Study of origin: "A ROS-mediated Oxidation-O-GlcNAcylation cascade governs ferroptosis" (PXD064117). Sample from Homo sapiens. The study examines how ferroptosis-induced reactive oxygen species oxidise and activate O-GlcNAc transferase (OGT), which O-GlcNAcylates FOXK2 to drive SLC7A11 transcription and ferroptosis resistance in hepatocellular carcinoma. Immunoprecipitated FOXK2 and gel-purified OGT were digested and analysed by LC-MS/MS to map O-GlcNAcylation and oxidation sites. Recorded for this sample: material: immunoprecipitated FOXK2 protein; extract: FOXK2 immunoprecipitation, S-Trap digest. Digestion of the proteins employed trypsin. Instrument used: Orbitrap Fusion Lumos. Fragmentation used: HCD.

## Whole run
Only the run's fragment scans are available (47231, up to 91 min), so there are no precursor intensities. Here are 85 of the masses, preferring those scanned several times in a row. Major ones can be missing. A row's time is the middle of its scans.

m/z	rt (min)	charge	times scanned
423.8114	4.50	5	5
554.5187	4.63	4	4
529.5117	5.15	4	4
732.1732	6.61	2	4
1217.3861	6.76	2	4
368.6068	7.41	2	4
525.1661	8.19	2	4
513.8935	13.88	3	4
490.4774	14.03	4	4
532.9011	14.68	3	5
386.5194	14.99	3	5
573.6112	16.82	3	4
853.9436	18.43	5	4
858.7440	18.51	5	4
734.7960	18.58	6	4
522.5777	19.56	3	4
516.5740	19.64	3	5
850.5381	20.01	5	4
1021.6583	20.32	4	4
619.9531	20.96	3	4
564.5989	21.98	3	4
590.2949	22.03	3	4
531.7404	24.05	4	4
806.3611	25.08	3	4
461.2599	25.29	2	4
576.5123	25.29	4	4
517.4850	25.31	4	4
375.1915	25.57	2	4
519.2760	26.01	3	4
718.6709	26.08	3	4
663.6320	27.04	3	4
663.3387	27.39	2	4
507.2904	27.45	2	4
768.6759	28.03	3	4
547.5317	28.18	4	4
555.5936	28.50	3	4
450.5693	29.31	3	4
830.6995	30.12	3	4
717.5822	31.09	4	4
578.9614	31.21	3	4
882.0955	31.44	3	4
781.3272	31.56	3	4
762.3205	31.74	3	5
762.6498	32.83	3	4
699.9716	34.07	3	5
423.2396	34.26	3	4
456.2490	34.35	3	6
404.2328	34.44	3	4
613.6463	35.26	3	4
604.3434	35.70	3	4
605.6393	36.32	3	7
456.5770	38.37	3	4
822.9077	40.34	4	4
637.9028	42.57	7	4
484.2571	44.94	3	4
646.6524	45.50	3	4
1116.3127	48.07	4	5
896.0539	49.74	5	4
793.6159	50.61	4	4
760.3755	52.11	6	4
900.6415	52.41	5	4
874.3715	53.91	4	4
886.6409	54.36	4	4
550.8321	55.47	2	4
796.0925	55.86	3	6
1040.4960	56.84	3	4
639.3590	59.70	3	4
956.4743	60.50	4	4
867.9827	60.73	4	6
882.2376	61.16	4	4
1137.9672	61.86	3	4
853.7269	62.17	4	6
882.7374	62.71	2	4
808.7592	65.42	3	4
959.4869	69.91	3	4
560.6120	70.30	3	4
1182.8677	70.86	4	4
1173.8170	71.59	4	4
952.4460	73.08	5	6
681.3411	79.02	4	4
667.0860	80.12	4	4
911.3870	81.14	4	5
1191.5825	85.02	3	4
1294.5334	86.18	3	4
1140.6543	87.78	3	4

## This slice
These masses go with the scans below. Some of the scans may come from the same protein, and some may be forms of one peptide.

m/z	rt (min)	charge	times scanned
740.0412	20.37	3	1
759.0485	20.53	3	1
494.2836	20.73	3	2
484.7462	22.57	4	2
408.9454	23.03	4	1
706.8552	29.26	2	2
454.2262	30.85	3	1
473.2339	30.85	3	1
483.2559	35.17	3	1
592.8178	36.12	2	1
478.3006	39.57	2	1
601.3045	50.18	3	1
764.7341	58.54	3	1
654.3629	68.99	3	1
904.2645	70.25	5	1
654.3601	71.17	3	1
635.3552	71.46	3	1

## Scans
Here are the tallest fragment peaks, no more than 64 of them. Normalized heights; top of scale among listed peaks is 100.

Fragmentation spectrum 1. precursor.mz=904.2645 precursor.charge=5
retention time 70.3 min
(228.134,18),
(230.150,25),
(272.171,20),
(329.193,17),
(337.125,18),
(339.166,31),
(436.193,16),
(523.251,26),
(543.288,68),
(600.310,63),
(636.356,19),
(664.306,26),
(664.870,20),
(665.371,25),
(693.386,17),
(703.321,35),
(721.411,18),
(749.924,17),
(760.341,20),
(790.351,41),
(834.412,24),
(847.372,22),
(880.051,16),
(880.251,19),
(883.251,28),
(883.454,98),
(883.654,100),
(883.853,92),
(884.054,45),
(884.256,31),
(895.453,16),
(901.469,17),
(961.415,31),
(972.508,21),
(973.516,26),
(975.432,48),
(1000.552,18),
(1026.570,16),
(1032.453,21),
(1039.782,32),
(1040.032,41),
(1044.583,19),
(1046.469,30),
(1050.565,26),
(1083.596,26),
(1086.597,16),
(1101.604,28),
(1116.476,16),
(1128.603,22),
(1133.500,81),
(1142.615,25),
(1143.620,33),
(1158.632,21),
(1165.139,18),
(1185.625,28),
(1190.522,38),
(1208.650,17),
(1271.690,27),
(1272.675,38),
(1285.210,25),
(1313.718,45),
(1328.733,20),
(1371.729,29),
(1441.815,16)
Peak annotations: no ion series assigned
First choice: unknown

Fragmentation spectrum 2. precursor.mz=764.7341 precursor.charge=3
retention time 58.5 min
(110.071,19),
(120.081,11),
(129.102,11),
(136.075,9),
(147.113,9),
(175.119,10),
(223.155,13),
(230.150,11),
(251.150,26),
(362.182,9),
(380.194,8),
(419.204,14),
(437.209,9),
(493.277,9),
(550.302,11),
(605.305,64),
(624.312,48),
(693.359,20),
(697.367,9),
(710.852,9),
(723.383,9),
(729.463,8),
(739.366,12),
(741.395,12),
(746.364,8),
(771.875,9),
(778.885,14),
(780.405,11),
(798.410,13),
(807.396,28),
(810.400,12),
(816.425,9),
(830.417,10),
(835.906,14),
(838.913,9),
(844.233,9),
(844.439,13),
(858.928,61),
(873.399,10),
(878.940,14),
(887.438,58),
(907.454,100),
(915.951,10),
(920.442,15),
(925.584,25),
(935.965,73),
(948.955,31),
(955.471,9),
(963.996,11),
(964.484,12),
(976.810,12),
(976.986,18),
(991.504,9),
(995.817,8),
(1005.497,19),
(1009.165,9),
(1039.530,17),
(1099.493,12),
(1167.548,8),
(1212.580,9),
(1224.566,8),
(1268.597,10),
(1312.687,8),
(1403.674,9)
Peak annotations:
693.359 → y19+++
1039.530 → y19++
120.081 → immonium F
129.102 → y1-H2O+
816.425 → y15++
147.113 → y1+
136.075 → immonium Y
1312.687 → y12+
First choice: ITPSYVAFTPEGE[Carbamidomethyl]RLIGDAAK, 0.10 or ITPSYVAFTPEGERLIGD[Carbamidomethyl]AAK, 0.10 or ITPSYVAFTPE[Carbamidomethyl]GERLIGDAAK, 0.10

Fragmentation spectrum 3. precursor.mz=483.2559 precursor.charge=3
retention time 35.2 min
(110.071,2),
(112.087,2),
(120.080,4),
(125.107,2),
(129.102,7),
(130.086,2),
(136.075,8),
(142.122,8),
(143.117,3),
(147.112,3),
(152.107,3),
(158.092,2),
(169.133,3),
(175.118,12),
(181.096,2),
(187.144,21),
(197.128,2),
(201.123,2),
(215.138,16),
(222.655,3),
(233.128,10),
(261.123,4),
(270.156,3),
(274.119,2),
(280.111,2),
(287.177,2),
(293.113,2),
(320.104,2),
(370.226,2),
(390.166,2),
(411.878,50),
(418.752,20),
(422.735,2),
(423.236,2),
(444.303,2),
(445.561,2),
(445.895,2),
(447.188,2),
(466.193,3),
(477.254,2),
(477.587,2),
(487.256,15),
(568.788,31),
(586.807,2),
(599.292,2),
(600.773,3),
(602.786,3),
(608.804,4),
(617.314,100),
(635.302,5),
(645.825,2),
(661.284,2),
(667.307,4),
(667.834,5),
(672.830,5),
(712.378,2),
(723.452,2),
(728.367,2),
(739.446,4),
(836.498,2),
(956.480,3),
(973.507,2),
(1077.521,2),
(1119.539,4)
Peak annotations:
617.314 → y9++
411.878 → y9+++
568.788 → y8++
187.144 → a2+
215.138 → b2+
487.256 → y7++
175.118 → y1+
233.128 → int. PY-CO
136.075 → immonium Y
667.834 → y10++
608.804 → y9-NH3++
1119.539 → y8-NH3+
261.123 → int. PY
222.655 → y3++
956.480 → y7-NH3+
445.895 → y10+++ M+1
444.303 → y3+
422.735 → y6++
287.177 → y4++
661.284 → int. PYEVD[Carbamidomethyl]
728.367 → y5-NH3+
390.166 → int. PYE
293.113 → int. YE
158.092 → y1-NH3+
197.128 → b2-H2O+
112.087 → immonium R-NH3
973.507 → y7+
477.587 → precursor-H2O+++ M+1
477.254 → precursor-H2O+++
445.561 → y10+++
First choice: LTPYEVD[Carbamidomethyl]ELRR, 0.70 or LTPYEVDE[Carbamidomethyl]LRR, 0.05

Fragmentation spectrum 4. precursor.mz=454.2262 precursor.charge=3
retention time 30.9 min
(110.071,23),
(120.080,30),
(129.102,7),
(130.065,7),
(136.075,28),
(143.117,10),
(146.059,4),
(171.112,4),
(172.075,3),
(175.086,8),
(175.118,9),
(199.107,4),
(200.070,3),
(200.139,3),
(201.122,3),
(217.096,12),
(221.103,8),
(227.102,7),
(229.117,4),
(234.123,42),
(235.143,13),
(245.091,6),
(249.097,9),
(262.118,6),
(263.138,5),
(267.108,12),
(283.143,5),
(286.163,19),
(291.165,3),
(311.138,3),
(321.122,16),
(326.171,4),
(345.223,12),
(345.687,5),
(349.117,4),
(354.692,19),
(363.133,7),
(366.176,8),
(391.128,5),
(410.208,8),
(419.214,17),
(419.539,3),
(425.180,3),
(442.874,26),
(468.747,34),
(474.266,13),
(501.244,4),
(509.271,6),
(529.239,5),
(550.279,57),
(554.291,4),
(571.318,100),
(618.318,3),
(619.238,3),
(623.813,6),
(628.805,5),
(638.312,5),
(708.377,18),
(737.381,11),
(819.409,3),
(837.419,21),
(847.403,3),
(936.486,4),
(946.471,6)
Peak annotations:
571.318 → y5+
550.279 → y9++
234.123 → a2+
468.747 → y8++
120.080 → immonium F
136.075 → immonium Y
110.071 → immonium H
837.419 → y7+
286.163 → y5++
354.692 → y6++
708.377 → y6+
419.214 → y7++
474.266 → y4+
235.143 → int. YV-CO
345.223 → y3+
267.108 → int. EH
143.117 → int. VA-CO
175.118 → y1+
249.097 → int. EH-H2O
410.208 → y7-H2O++
366.176 → int. VEH
227.102 → int. PE
262.118 → b2+
623.813 → y10++
245.091 → b2-NH3+
263.138 → int. YV
283.143 → int. FY-CO
345.687 → y6-H2O++
529.239 → int. YVEH
229.117 → int. VE
326.171 → int. PEV
199.107 → int. PE-CO
171.112 → int. VA
554.291 → y5-NH3+
936.486 → y8+
201.122 → int. VE-CO
819.409 → y7-H2O+
425.180 → b3+
311.138 → int. FY
First choice: NFYVEHPEVAR, 0.99

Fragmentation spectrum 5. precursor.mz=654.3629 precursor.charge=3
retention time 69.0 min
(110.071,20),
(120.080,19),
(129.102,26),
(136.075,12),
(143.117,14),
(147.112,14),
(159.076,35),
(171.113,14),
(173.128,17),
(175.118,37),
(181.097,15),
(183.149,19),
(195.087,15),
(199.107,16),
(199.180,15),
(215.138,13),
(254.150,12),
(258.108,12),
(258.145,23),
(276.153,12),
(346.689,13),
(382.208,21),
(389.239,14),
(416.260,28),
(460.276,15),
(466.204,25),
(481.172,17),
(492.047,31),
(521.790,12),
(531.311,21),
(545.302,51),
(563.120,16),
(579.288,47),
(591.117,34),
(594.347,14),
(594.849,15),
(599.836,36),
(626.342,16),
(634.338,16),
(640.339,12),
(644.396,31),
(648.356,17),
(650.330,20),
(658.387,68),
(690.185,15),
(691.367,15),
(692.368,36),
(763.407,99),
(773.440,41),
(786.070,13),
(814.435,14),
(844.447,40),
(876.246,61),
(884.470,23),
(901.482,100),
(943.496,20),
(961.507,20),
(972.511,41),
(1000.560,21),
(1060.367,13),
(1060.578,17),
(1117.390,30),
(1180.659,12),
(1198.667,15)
Peak annotations:
763.407 → b7+
579.288 → b5+
773.440 → y7+
692.368 → b6+
599.836 → y11++
644.396 → y6+
129.102 → y1-H2O+
466.204 → b4+
258.145 → y2-H2O+
884.470 → y8-NH3+
382.208 → b7++
531.311 → y5+
1000.560 → y9+
961.507 → b9+
943.496 → b9-H2O+
650.330 → b12-H2O++
110.071 → immonium H
1060.578 → b10+
648.356 → precursor-H2O+++
199.107 → int. PT
626.342 → y12-H2O++
195.087 → b2+
181.097 → int. PT-H2O
1198.667 → y11+
460.276 → y4+
147.112 → y1+
171.113 → int. PT-CO
389.239 → y3+
346.689 → b6++
276.153 → y2+
521.790 → b10-H2O++
1180.659 → y11-H2O+
258.108 → int. QE
First choice: GHVD[Carbamidomethyl]ILAPTVQELAALEK, 0.70

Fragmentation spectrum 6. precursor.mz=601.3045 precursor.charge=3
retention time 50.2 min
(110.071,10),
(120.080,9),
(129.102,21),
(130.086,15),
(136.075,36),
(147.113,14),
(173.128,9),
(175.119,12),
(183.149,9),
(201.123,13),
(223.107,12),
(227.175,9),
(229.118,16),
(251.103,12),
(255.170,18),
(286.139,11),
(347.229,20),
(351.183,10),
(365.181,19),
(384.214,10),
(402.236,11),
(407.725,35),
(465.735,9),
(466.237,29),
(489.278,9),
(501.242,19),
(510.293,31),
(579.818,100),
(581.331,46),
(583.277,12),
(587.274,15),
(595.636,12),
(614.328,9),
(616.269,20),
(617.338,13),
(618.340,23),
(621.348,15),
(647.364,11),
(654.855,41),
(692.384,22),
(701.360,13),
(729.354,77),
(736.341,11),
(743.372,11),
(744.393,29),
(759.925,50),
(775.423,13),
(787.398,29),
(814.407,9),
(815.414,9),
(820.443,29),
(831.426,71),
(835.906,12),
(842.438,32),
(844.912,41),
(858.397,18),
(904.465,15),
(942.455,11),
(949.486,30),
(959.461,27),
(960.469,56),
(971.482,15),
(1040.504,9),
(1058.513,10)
Peak annotations:
729.354 → b6+
831.426 → y7+
960.469 → y8+
581.331 → y5+
844.912 → y14++
136.075 → immonium Y
842.438 → b7+
510.293 → y4+
744.393 → y6+
787.398 → y13++
129.102 → y1-H2O+
347.229 → y3+
365.181 → b6++
501.242 → int. TRNE
229.118 → b2+
130.086 → y1-NH3+
971.482 → b8+
147.113 → y1+
201.123 → a2+
701.360 → a6+
223.107 → int. SY-CO
251.103 → int. SY
835.906 → y14-H2O++
942.455 → y8-H2O+
1058.513 → b9+
1040.504 → b9-H2O+
815.414 → y7-NH3+ M+1
814.407 → y7-NH3+
First choice: IDTRNELESYAYSLK, 0.99

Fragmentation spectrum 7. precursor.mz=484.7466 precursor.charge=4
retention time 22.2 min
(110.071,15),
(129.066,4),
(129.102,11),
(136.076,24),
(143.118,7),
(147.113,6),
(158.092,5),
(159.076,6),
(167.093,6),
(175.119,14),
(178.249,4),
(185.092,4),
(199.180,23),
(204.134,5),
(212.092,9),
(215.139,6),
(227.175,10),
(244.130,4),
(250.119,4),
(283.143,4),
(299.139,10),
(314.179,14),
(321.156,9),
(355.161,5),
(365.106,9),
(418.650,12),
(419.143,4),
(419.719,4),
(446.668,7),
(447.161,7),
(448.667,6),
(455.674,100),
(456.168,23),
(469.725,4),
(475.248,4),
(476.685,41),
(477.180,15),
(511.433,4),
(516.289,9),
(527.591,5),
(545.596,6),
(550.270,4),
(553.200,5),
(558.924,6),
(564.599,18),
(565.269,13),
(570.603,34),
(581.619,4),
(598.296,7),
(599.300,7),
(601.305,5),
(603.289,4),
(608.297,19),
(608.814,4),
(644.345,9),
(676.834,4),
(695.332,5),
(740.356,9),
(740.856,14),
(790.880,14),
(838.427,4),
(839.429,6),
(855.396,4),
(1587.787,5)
Peak annotations:
570.603 → y14+++
199.180 → a2+
608.297 → y15+++
110.071 → immonium H
740.856 → y12++ M+1
790.880 → y13++
175.119 → y1+
227.175 → b2+
516.289 → y4+
644.345 → y5+
740.356 → y12++
527.591 → y13+++
158.092 → y1-NH3+
838.427 → y7+
419.719 → y7++
855.396 → y14++
First choice: LLETTDRPD[Carbamidomethyl]GHQNNLR, 0.30 or LLETTD[Carbamidomethyl]RPDGHQNNLR, 0.30 or LLETTDRPDGH[Carbamidomethyl]QNNLR, 0.10

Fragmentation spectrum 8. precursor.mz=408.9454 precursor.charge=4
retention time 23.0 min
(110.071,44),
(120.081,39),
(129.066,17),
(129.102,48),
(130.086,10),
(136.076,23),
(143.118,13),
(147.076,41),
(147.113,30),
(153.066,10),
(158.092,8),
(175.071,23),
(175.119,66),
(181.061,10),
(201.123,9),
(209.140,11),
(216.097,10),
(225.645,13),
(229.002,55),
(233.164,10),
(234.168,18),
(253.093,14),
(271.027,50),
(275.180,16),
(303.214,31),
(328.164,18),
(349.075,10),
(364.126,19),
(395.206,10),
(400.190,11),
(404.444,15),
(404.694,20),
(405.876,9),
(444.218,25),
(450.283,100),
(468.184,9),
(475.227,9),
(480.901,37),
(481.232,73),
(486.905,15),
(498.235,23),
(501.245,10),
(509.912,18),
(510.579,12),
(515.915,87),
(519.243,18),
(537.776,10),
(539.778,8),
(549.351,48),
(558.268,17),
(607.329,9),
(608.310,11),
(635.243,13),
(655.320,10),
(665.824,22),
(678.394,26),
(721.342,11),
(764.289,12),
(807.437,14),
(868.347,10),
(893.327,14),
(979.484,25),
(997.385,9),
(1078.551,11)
Peak annotations:
450.283 → y3+
515.915 → y12+++
175.119 → y1+
549.351 → y4+
110.071 → immonium H
147.076 → a2+
120.081 → immonium F
303.214 → y2+
678.394 → y5+
444.218 → y10+++
979.484 → y7+
175.071 → b2+
665.824 → y10++
404.694 → precursor-NH3++++
275.180 → y4++
404.444 → precursor-H2O++++
486.905 → y11+++
807.437 → y6+
253.093 → int. DH
225.645 → y3++
721.342 → y11-NH3++
608.310 → y9++
1078.551 → y8+
216.097 → int. SQ
405.876 → y9+++
468.184 → int. SQDH
158.092 → y1-NH3+
539.778 → y8++
First choice: SSQDHVD[Carbamidomethyl]EEVFKR, 0.85 or SSQDHVDE[Carbamidomethyl]EVFKR, 0.05

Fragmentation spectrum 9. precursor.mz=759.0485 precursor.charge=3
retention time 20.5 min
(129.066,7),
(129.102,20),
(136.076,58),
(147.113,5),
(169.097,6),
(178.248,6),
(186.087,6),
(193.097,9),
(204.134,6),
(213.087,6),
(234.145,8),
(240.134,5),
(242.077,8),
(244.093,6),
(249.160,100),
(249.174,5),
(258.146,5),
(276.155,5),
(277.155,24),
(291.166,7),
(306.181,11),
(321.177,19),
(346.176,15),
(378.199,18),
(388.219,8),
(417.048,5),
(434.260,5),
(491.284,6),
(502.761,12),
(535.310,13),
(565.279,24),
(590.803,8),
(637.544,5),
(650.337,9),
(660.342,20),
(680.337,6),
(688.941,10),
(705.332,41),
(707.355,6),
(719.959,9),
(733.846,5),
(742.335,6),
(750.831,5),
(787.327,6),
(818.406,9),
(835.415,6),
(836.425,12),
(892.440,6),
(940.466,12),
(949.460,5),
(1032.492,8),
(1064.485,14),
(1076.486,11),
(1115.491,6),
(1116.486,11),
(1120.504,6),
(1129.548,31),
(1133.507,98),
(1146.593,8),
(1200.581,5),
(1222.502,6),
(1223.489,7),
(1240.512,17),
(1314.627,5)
Peak annotations:
1129.548 → y11+
565.279 → y11++
129.102 → y1-H2O+
940.466 → y19++
836.425 → b8+
388.219 → y4+
1146.593 → b12+
1032.492 → y10+
291.166 → y3+
204.134 → y2+
169.097 → b2+
147.113 → y1+
1200.581 → y12+
First choice: APVQPQQSPAAAPGGTD[Carbamidomethyl]EKPSGK, 0.15 or APVQPQQSPAAAPGGTDE[Carbamidomethyl]KPSGK, 0.15

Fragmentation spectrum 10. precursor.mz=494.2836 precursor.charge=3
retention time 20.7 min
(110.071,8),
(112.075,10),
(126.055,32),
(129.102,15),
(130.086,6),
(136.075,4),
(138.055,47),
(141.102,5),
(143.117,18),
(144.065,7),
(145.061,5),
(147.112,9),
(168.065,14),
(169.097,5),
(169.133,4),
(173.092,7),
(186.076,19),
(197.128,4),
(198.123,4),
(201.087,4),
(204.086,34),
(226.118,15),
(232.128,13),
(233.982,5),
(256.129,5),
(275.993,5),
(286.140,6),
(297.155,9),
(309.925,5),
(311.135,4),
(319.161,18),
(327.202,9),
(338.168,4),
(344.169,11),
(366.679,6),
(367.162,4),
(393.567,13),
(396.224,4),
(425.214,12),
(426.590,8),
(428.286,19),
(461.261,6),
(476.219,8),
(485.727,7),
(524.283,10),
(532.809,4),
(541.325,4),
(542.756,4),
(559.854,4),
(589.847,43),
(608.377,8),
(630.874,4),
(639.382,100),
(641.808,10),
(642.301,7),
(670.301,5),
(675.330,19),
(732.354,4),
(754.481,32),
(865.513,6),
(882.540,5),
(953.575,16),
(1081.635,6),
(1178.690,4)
Peak annotations:
639.382 → Y0++
138.055 → HexNAc fragment oxonium
589.847 → y11++
204.086 → HexNAc oxonium
754.481 → y7+
428.286 → y4+
186.076 → HexNAc-H2O oxonium
953.575 → y9+
129.102 → y1-H2O+
226.118 → int. PQ
168.065 → HexNAc-2H2O oxonium
393.567 → y11+++
425.214 → int. PQAQ
524.283 → b5+
327.202 → int. PTK
147.112 → y1+
297.155 → int. PQA
426.590 → Y0+++
608.377 → int. PTKPAL
144.065 → HexNAc fragment oxonium
1081.635 → y10+
130.086 → y1-NH3+
865.513 → y8-NH3+
141.102 → int. PA-CO
169.097 → int. PA
882.540 → y8+
396.224 → b4+
169.133 → a2+
532.809 → y10-NH3++
1178.690 → y11+
541.325 → y10++
197.128 → b2+
198.123 → int. PQ-CO
First choice: VPQAQPT[Glycan:O-HexNAc1]KPALK, 0.90

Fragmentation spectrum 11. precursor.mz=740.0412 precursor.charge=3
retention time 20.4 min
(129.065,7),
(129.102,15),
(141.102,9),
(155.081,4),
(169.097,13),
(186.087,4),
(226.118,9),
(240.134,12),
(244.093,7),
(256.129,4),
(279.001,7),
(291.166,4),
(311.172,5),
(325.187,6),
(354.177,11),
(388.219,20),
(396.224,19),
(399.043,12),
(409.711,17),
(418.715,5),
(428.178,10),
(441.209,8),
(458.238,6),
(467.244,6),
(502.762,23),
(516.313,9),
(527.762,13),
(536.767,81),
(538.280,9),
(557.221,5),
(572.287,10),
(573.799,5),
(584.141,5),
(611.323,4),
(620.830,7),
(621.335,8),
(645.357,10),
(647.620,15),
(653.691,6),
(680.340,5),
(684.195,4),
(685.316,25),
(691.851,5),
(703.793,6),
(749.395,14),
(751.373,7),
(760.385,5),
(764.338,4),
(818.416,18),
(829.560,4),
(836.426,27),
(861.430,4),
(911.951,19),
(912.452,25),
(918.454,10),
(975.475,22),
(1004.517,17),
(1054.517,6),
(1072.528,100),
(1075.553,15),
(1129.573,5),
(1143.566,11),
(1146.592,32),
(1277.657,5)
Peak annotations:
1072.528 → y11+
536.767 → y11++
1146.592 → b12+
836.426 → b8+
912.452 → y19++ M+1
975.475 → y10+
388.219 → y4+
911.951 → y19++
396.224 → b4+
818.416 → b8-H2O+
1004.517 → b10+
129.102 → y1-H2O+
1075.553 → b11+
749.395 → b7+
169.097 → b2+
527.762 → y11-H2O++
240.134 → int. PAA
1143.566 → y12+
354.177 → int. QPQ
572.287 → y12++
428.178 → int. PGGTD
645.357 → y6+
918.454 → y9+
226.118 → int. QP
516.313 → y5+
141.102 → a2+
621.335 → b6+
441.209 → int. PQQS
1054.517 → y11-H2O+
325.187 → int. PVQ
760.385 → y7+
557.221 → int. PGGTDE
311.172 → int. PAAA
1129.573 → b12-NH3+
691.851 → y15++
291.166 → y3+
155.081 → int. PG
861.430 → y8+
256.129 → int. SPA
First choice: APVQPQQSPAAAPGGTDEKPSGK, 0.60 or PAVQPQQSPAAAPGGTDEKPSGK, 0.40

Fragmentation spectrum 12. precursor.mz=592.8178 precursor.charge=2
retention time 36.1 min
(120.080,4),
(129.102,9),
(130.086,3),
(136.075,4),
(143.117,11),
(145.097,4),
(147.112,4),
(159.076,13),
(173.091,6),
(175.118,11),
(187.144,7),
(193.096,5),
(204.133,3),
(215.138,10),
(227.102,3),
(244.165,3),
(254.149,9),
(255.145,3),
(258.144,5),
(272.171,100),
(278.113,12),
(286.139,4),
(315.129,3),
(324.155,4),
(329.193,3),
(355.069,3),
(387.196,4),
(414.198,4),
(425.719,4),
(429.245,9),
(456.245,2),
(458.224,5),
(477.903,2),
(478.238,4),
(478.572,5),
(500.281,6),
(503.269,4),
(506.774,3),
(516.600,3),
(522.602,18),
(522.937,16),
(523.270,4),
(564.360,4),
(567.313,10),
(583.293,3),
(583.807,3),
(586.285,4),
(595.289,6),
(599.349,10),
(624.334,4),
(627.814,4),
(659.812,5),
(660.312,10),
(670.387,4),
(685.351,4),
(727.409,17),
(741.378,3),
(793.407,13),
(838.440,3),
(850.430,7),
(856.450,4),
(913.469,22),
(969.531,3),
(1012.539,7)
Peak annotations:
272.171 → y2+
913.469 → b8+
727.409 → y6+
175.118 → y1+
599.349 → y5+
254.149 → b3-H2O+
1012.539 → y8+
500.281 → y4+
173.091 → b2+
258.144 → int. VE[Carbamidomethyl]-CO
458.224 → b4+
387.196 → y3+
685.351 → b6+
286.139 → int. VE[Carbamidomethyl]
145.097 → a2+
414.198 → int. VE[Carbamidomethyl]Q
586.285 → b5+
244.165 → a3+
315.129 → int. E[Carbamidomethyl]Q
506.774 → y8++
255.145 → y2-NH3+
583.807 → precursor-H2O++
456.245 → int. QVLD
First choice: ATVE[Carbamidomethyl]QVLDPR, 0.75

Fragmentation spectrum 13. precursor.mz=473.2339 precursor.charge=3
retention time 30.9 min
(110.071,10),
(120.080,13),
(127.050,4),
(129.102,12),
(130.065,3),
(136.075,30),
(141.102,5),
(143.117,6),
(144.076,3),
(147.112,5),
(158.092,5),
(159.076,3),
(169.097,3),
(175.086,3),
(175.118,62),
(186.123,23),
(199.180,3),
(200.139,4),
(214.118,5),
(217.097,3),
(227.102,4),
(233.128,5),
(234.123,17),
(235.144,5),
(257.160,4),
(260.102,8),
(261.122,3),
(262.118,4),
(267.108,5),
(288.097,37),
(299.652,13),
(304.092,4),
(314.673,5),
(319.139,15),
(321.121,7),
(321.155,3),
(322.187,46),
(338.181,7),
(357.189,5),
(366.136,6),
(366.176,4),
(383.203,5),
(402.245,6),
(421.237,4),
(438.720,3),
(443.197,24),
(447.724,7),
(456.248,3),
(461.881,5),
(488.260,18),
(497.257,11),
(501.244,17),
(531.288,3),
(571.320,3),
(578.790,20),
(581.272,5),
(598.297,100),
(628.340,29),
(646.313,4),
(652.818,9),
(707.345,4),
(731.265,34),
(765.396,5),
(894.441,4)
Peak annotations:
175.118 → y1+
136.075 → immonium Y
628.340 → y5+
578.790 → y9++
234.123 → a2+
120.080 → immonium F
497.257 → y8++
110.071 → immonium H
447.724 → y7++
383.203 → y6++
158.092 → y1-NH3+
765.396 → y6+
314.673 → y5++
894.441 → y7+
366.176 → int. VEH
262.118 → b2+
531.288 → y4+
438.720 → y7-H2O++
First choice: NFYVEHPE[Carbamidomethyl]VAR, 0.35

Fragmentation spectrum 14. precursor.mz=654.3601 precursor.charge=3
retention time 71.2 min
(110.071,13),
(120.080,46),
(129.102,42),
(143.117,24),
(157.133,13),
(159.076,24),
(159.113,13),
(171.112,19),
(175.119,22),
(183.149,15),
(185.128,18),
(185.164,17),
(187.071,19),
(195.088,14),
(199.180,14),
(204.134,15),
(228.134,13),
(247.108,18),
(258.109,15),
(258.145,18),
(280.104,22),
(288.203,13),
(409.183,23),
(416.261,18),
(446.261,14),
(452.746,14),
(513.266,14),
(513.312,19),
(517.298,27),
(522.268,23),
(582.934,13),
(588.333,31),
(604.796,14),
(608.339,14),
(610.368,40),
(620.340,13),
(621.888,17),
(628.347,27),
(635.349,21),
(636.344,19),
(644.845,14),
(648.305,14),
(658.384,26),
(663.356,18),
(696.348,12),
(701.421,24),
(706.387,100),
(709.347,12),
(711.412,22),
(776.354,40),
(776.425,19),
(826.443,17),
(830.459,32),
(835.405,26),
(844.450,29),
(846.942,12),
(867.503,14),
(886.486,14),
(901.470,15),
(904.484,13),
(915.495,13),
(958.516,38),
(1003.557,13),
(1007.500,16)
Peak annotations:
706.387 → b7+
129.102 → y1-H2O+
958.516 → y8+
830.459 → y7+
588.333 → y5+
628.347 → y11++
517.298 → y4+
701.421 → y6+
409.183 → b4+
522.268 → b5+
635.349 → b6+
446.261 → y3+
452.746 → b9++
886.486 → b9-H2O+
195.088 → b2+
110.071 → immonium H
1003.557 → b10+
904.484 → b9+
First choice: GHVDILAPTVQELAALE[Carbamidomethyl]K, 0.50

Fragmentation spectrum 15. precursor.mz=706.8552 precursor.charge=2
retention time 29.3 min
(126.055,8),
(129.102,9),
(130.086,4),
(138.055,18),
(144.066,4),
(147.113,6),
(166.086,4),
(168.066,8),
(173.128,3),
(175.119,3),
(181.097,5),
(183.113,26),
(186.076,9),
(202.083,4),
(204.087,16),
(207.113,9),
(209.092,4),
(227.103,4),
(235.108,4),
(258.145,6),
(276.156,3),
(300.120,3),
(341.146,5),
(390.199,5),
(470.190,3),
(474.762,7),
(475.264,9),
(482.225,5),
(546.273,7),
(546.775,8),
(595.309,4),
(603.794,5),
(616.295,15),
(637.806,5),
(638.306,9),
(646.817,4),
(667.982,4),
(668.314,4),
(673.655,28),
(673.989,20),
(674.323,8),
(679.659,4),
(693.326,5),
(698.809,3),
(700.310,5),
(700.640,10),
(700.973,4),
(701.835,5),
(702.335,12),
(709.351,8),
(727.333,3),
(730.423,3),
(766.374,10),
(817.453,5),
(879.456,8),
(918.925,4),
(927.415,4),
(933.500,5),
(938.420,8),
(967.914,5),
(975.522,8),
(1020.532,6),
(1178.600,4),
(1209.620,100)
Peak annotations: no ion series assigned
First choice: no reliable match

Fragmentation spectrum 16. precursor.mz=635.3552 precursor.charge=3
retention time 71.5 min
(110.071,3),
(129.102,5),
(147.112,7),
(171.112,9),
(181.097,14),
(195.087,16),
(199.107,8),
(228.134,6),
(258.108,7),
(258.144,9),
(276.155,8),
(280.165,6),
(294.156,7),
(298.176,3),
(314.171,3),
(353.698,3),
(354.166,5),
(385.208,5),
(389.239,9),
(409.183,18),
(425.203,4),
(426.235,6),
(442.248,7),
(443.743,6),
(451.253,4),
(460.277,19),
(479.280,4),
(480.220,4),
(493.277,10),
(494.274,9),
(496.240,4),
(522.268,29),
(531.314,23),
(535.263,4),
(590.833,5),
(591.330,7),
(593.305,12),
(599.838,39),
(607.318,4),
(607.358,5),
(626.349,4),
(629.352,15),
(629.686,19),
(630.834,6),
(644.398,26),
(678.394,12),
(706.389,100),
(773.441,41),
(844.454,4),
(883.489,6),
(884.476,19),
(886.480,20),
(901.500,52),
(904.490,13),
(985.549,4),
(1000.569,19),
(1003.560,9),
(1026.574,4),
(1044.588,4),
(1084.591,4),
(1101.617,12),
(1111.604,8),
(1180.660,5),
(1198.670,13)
Peak annotations:
706.389 → b7+
901.500 → y8+
773.441 → y7+
599.838 → y11++
522.268 → b5+
644.398 → y6+
531.314 → y5+
886.480 → b9-H2O+
460.277 → y4+
1000.569 → y9+
629.686 → precursor-H2O+++ M+1
884.476 → y8-NH3+
409.183 → b4+
195.087 → b2+
629.352 → precursor-H2O+++
181.097 → int. PT-H2O
904.490 → b9+
1198.670 → y11+
1101.617 → y10+
678.394 → a7+
493.277 → b10-H2O++
1003.560 → b10+
389.239 → y3+
258.144 → y2-H2O+
494.274 → a5+
171.112 → int. PT-CO
199.107 → int. PT
276.155 → y2+
294.156 → b3+
147.112 → y1+
442.248 → y8-H2O++
591.330 → y11-NH3++
258.108 → int. QE
630.834 → b12++
883.489 → y8-H2O+
280.165 → int. PTV-H2O
443.743 → b9-H2O++
228.134 → int. VQ
426.235 → int. PTVQ
385.208 → int. ELAA
1180.660 → y11-H2O+
590.833 → y11-H2O++
129.102 → y1-H2O+
985.549 → b10-H2O+
1084.591 → y10-NH3+
451.253 → y8++
626.349 → y12-H2O++
314.171 → int. ELA
110.071 → immonium H
353.698 → b7++
298.176 → int. PTV
First choice: GHVDILAPTVQELAALEK, 0.98

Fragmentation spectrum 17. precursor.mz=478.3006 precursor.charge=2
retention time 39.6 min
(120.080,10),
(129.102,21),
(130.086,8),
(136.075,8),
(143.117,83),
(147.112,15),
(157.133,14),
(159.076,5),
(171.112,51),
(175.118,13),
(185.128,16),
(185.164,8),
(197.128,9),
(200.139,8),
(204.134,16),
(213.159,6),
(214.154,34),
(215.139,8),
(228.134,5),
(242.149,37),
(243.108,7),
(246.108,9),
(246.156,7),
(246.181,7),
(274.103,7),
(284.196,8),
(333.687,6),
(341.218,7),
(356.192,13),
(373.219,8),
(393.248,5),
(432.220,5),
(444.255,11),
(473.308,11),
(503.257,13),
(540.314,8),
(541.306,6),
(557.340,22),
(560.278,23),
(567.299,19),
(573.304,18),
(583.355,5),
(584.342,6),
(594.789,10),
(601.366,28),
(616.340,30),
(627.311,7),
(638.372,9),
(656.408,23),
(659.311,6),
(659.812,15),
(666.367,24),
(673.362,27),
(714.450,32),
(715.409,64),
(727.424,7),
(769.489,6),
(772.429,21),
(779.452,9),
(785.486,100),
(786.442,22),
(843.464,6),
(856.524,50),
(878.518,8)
Peak annotations:
785.486 → y7+
143.117 → a2+
171.112 → b2+
856.524 → y8+
242.149 → b3+
214.154 → a3+
714.450 → y6+
601.366 → y5+
129.102 → y1-H2O+
185.128 → int. AL
147.112 → y1+
157.133 → int. AL-CO
356.192 → int. LQN
473.308 → y4+
200.139 → int. NL-CO
185.164 → int. LV-CO
130.086 → y1-NH3+
246.181 → y2+
243.108 → int. QN
213.159 → int. LV
584.342 → y5-NH3+
228.134 → int. NL
393.248 → y7++
First choice: VAALQNLVK, 0.99

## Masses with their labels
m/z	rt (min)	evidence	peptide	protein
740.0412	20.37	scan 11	APVQPQQSPAAAPGGTDEKPSGK (uncertain)	PSMD2, if the peptide is right
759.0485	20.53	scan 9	APVQPQQSPAAAPGGTD[Carbamidomethyl]EKPSGK (only a guess)	PSMD2, if the peptide is right
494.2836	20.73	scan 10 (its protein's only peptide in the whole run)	VPQAQPT[Glycan:O-HexNAc1]KPALK	STAU1 (rests on one peptide)
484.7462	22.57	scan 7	LLETTDRPD[Carbamidomethyl]GHQNNLR (only a guess)	KPNB1, if the peptide is right
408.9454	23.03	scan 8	SSQDHVD[Carbamidomethyl]EEVFKR (site uncertain)	RIOK1
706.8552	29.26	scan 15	unknown	-
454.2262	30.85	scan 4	NFYVEHPEVAR	DDX17
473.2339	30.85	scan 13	NFYVEHPE[Carbamidomethyl]VAR (only a guess)	DDX17, if the peptide is right
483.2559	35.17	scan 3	LTPYEVD[Carbamidomethyl]ELRR (uncertain)	DDX17, if the peptide is right
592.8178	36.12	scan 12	ATVE[Carbamidomethyl]QVLDPR (uncertain)	RIOK1, if the peptide is right
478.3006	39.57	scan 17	VAALQNLVK	KPNB1
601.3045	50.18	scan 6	IDTRNELESYAYSLK	HSPA5
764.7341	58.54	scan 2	ITPSYVAFTPEGE[Carbamidomethyl]RLIGDAAK (only a guess)	HSPA5, if the peptide is right
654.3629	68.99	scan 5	GHVD[Carbamidomethyl]ILAPTVQELAALEK (uncertain)	DDX1, if the peptide is right
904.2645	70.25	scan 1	unknown	-
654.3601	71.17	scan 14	GHVDILAPTVQELAALE[Carbamidomethyl]K (uncertain)	DDX1, if the peptide is right
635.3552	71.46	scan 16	GHVDILAPTVQELAALEK	DDX1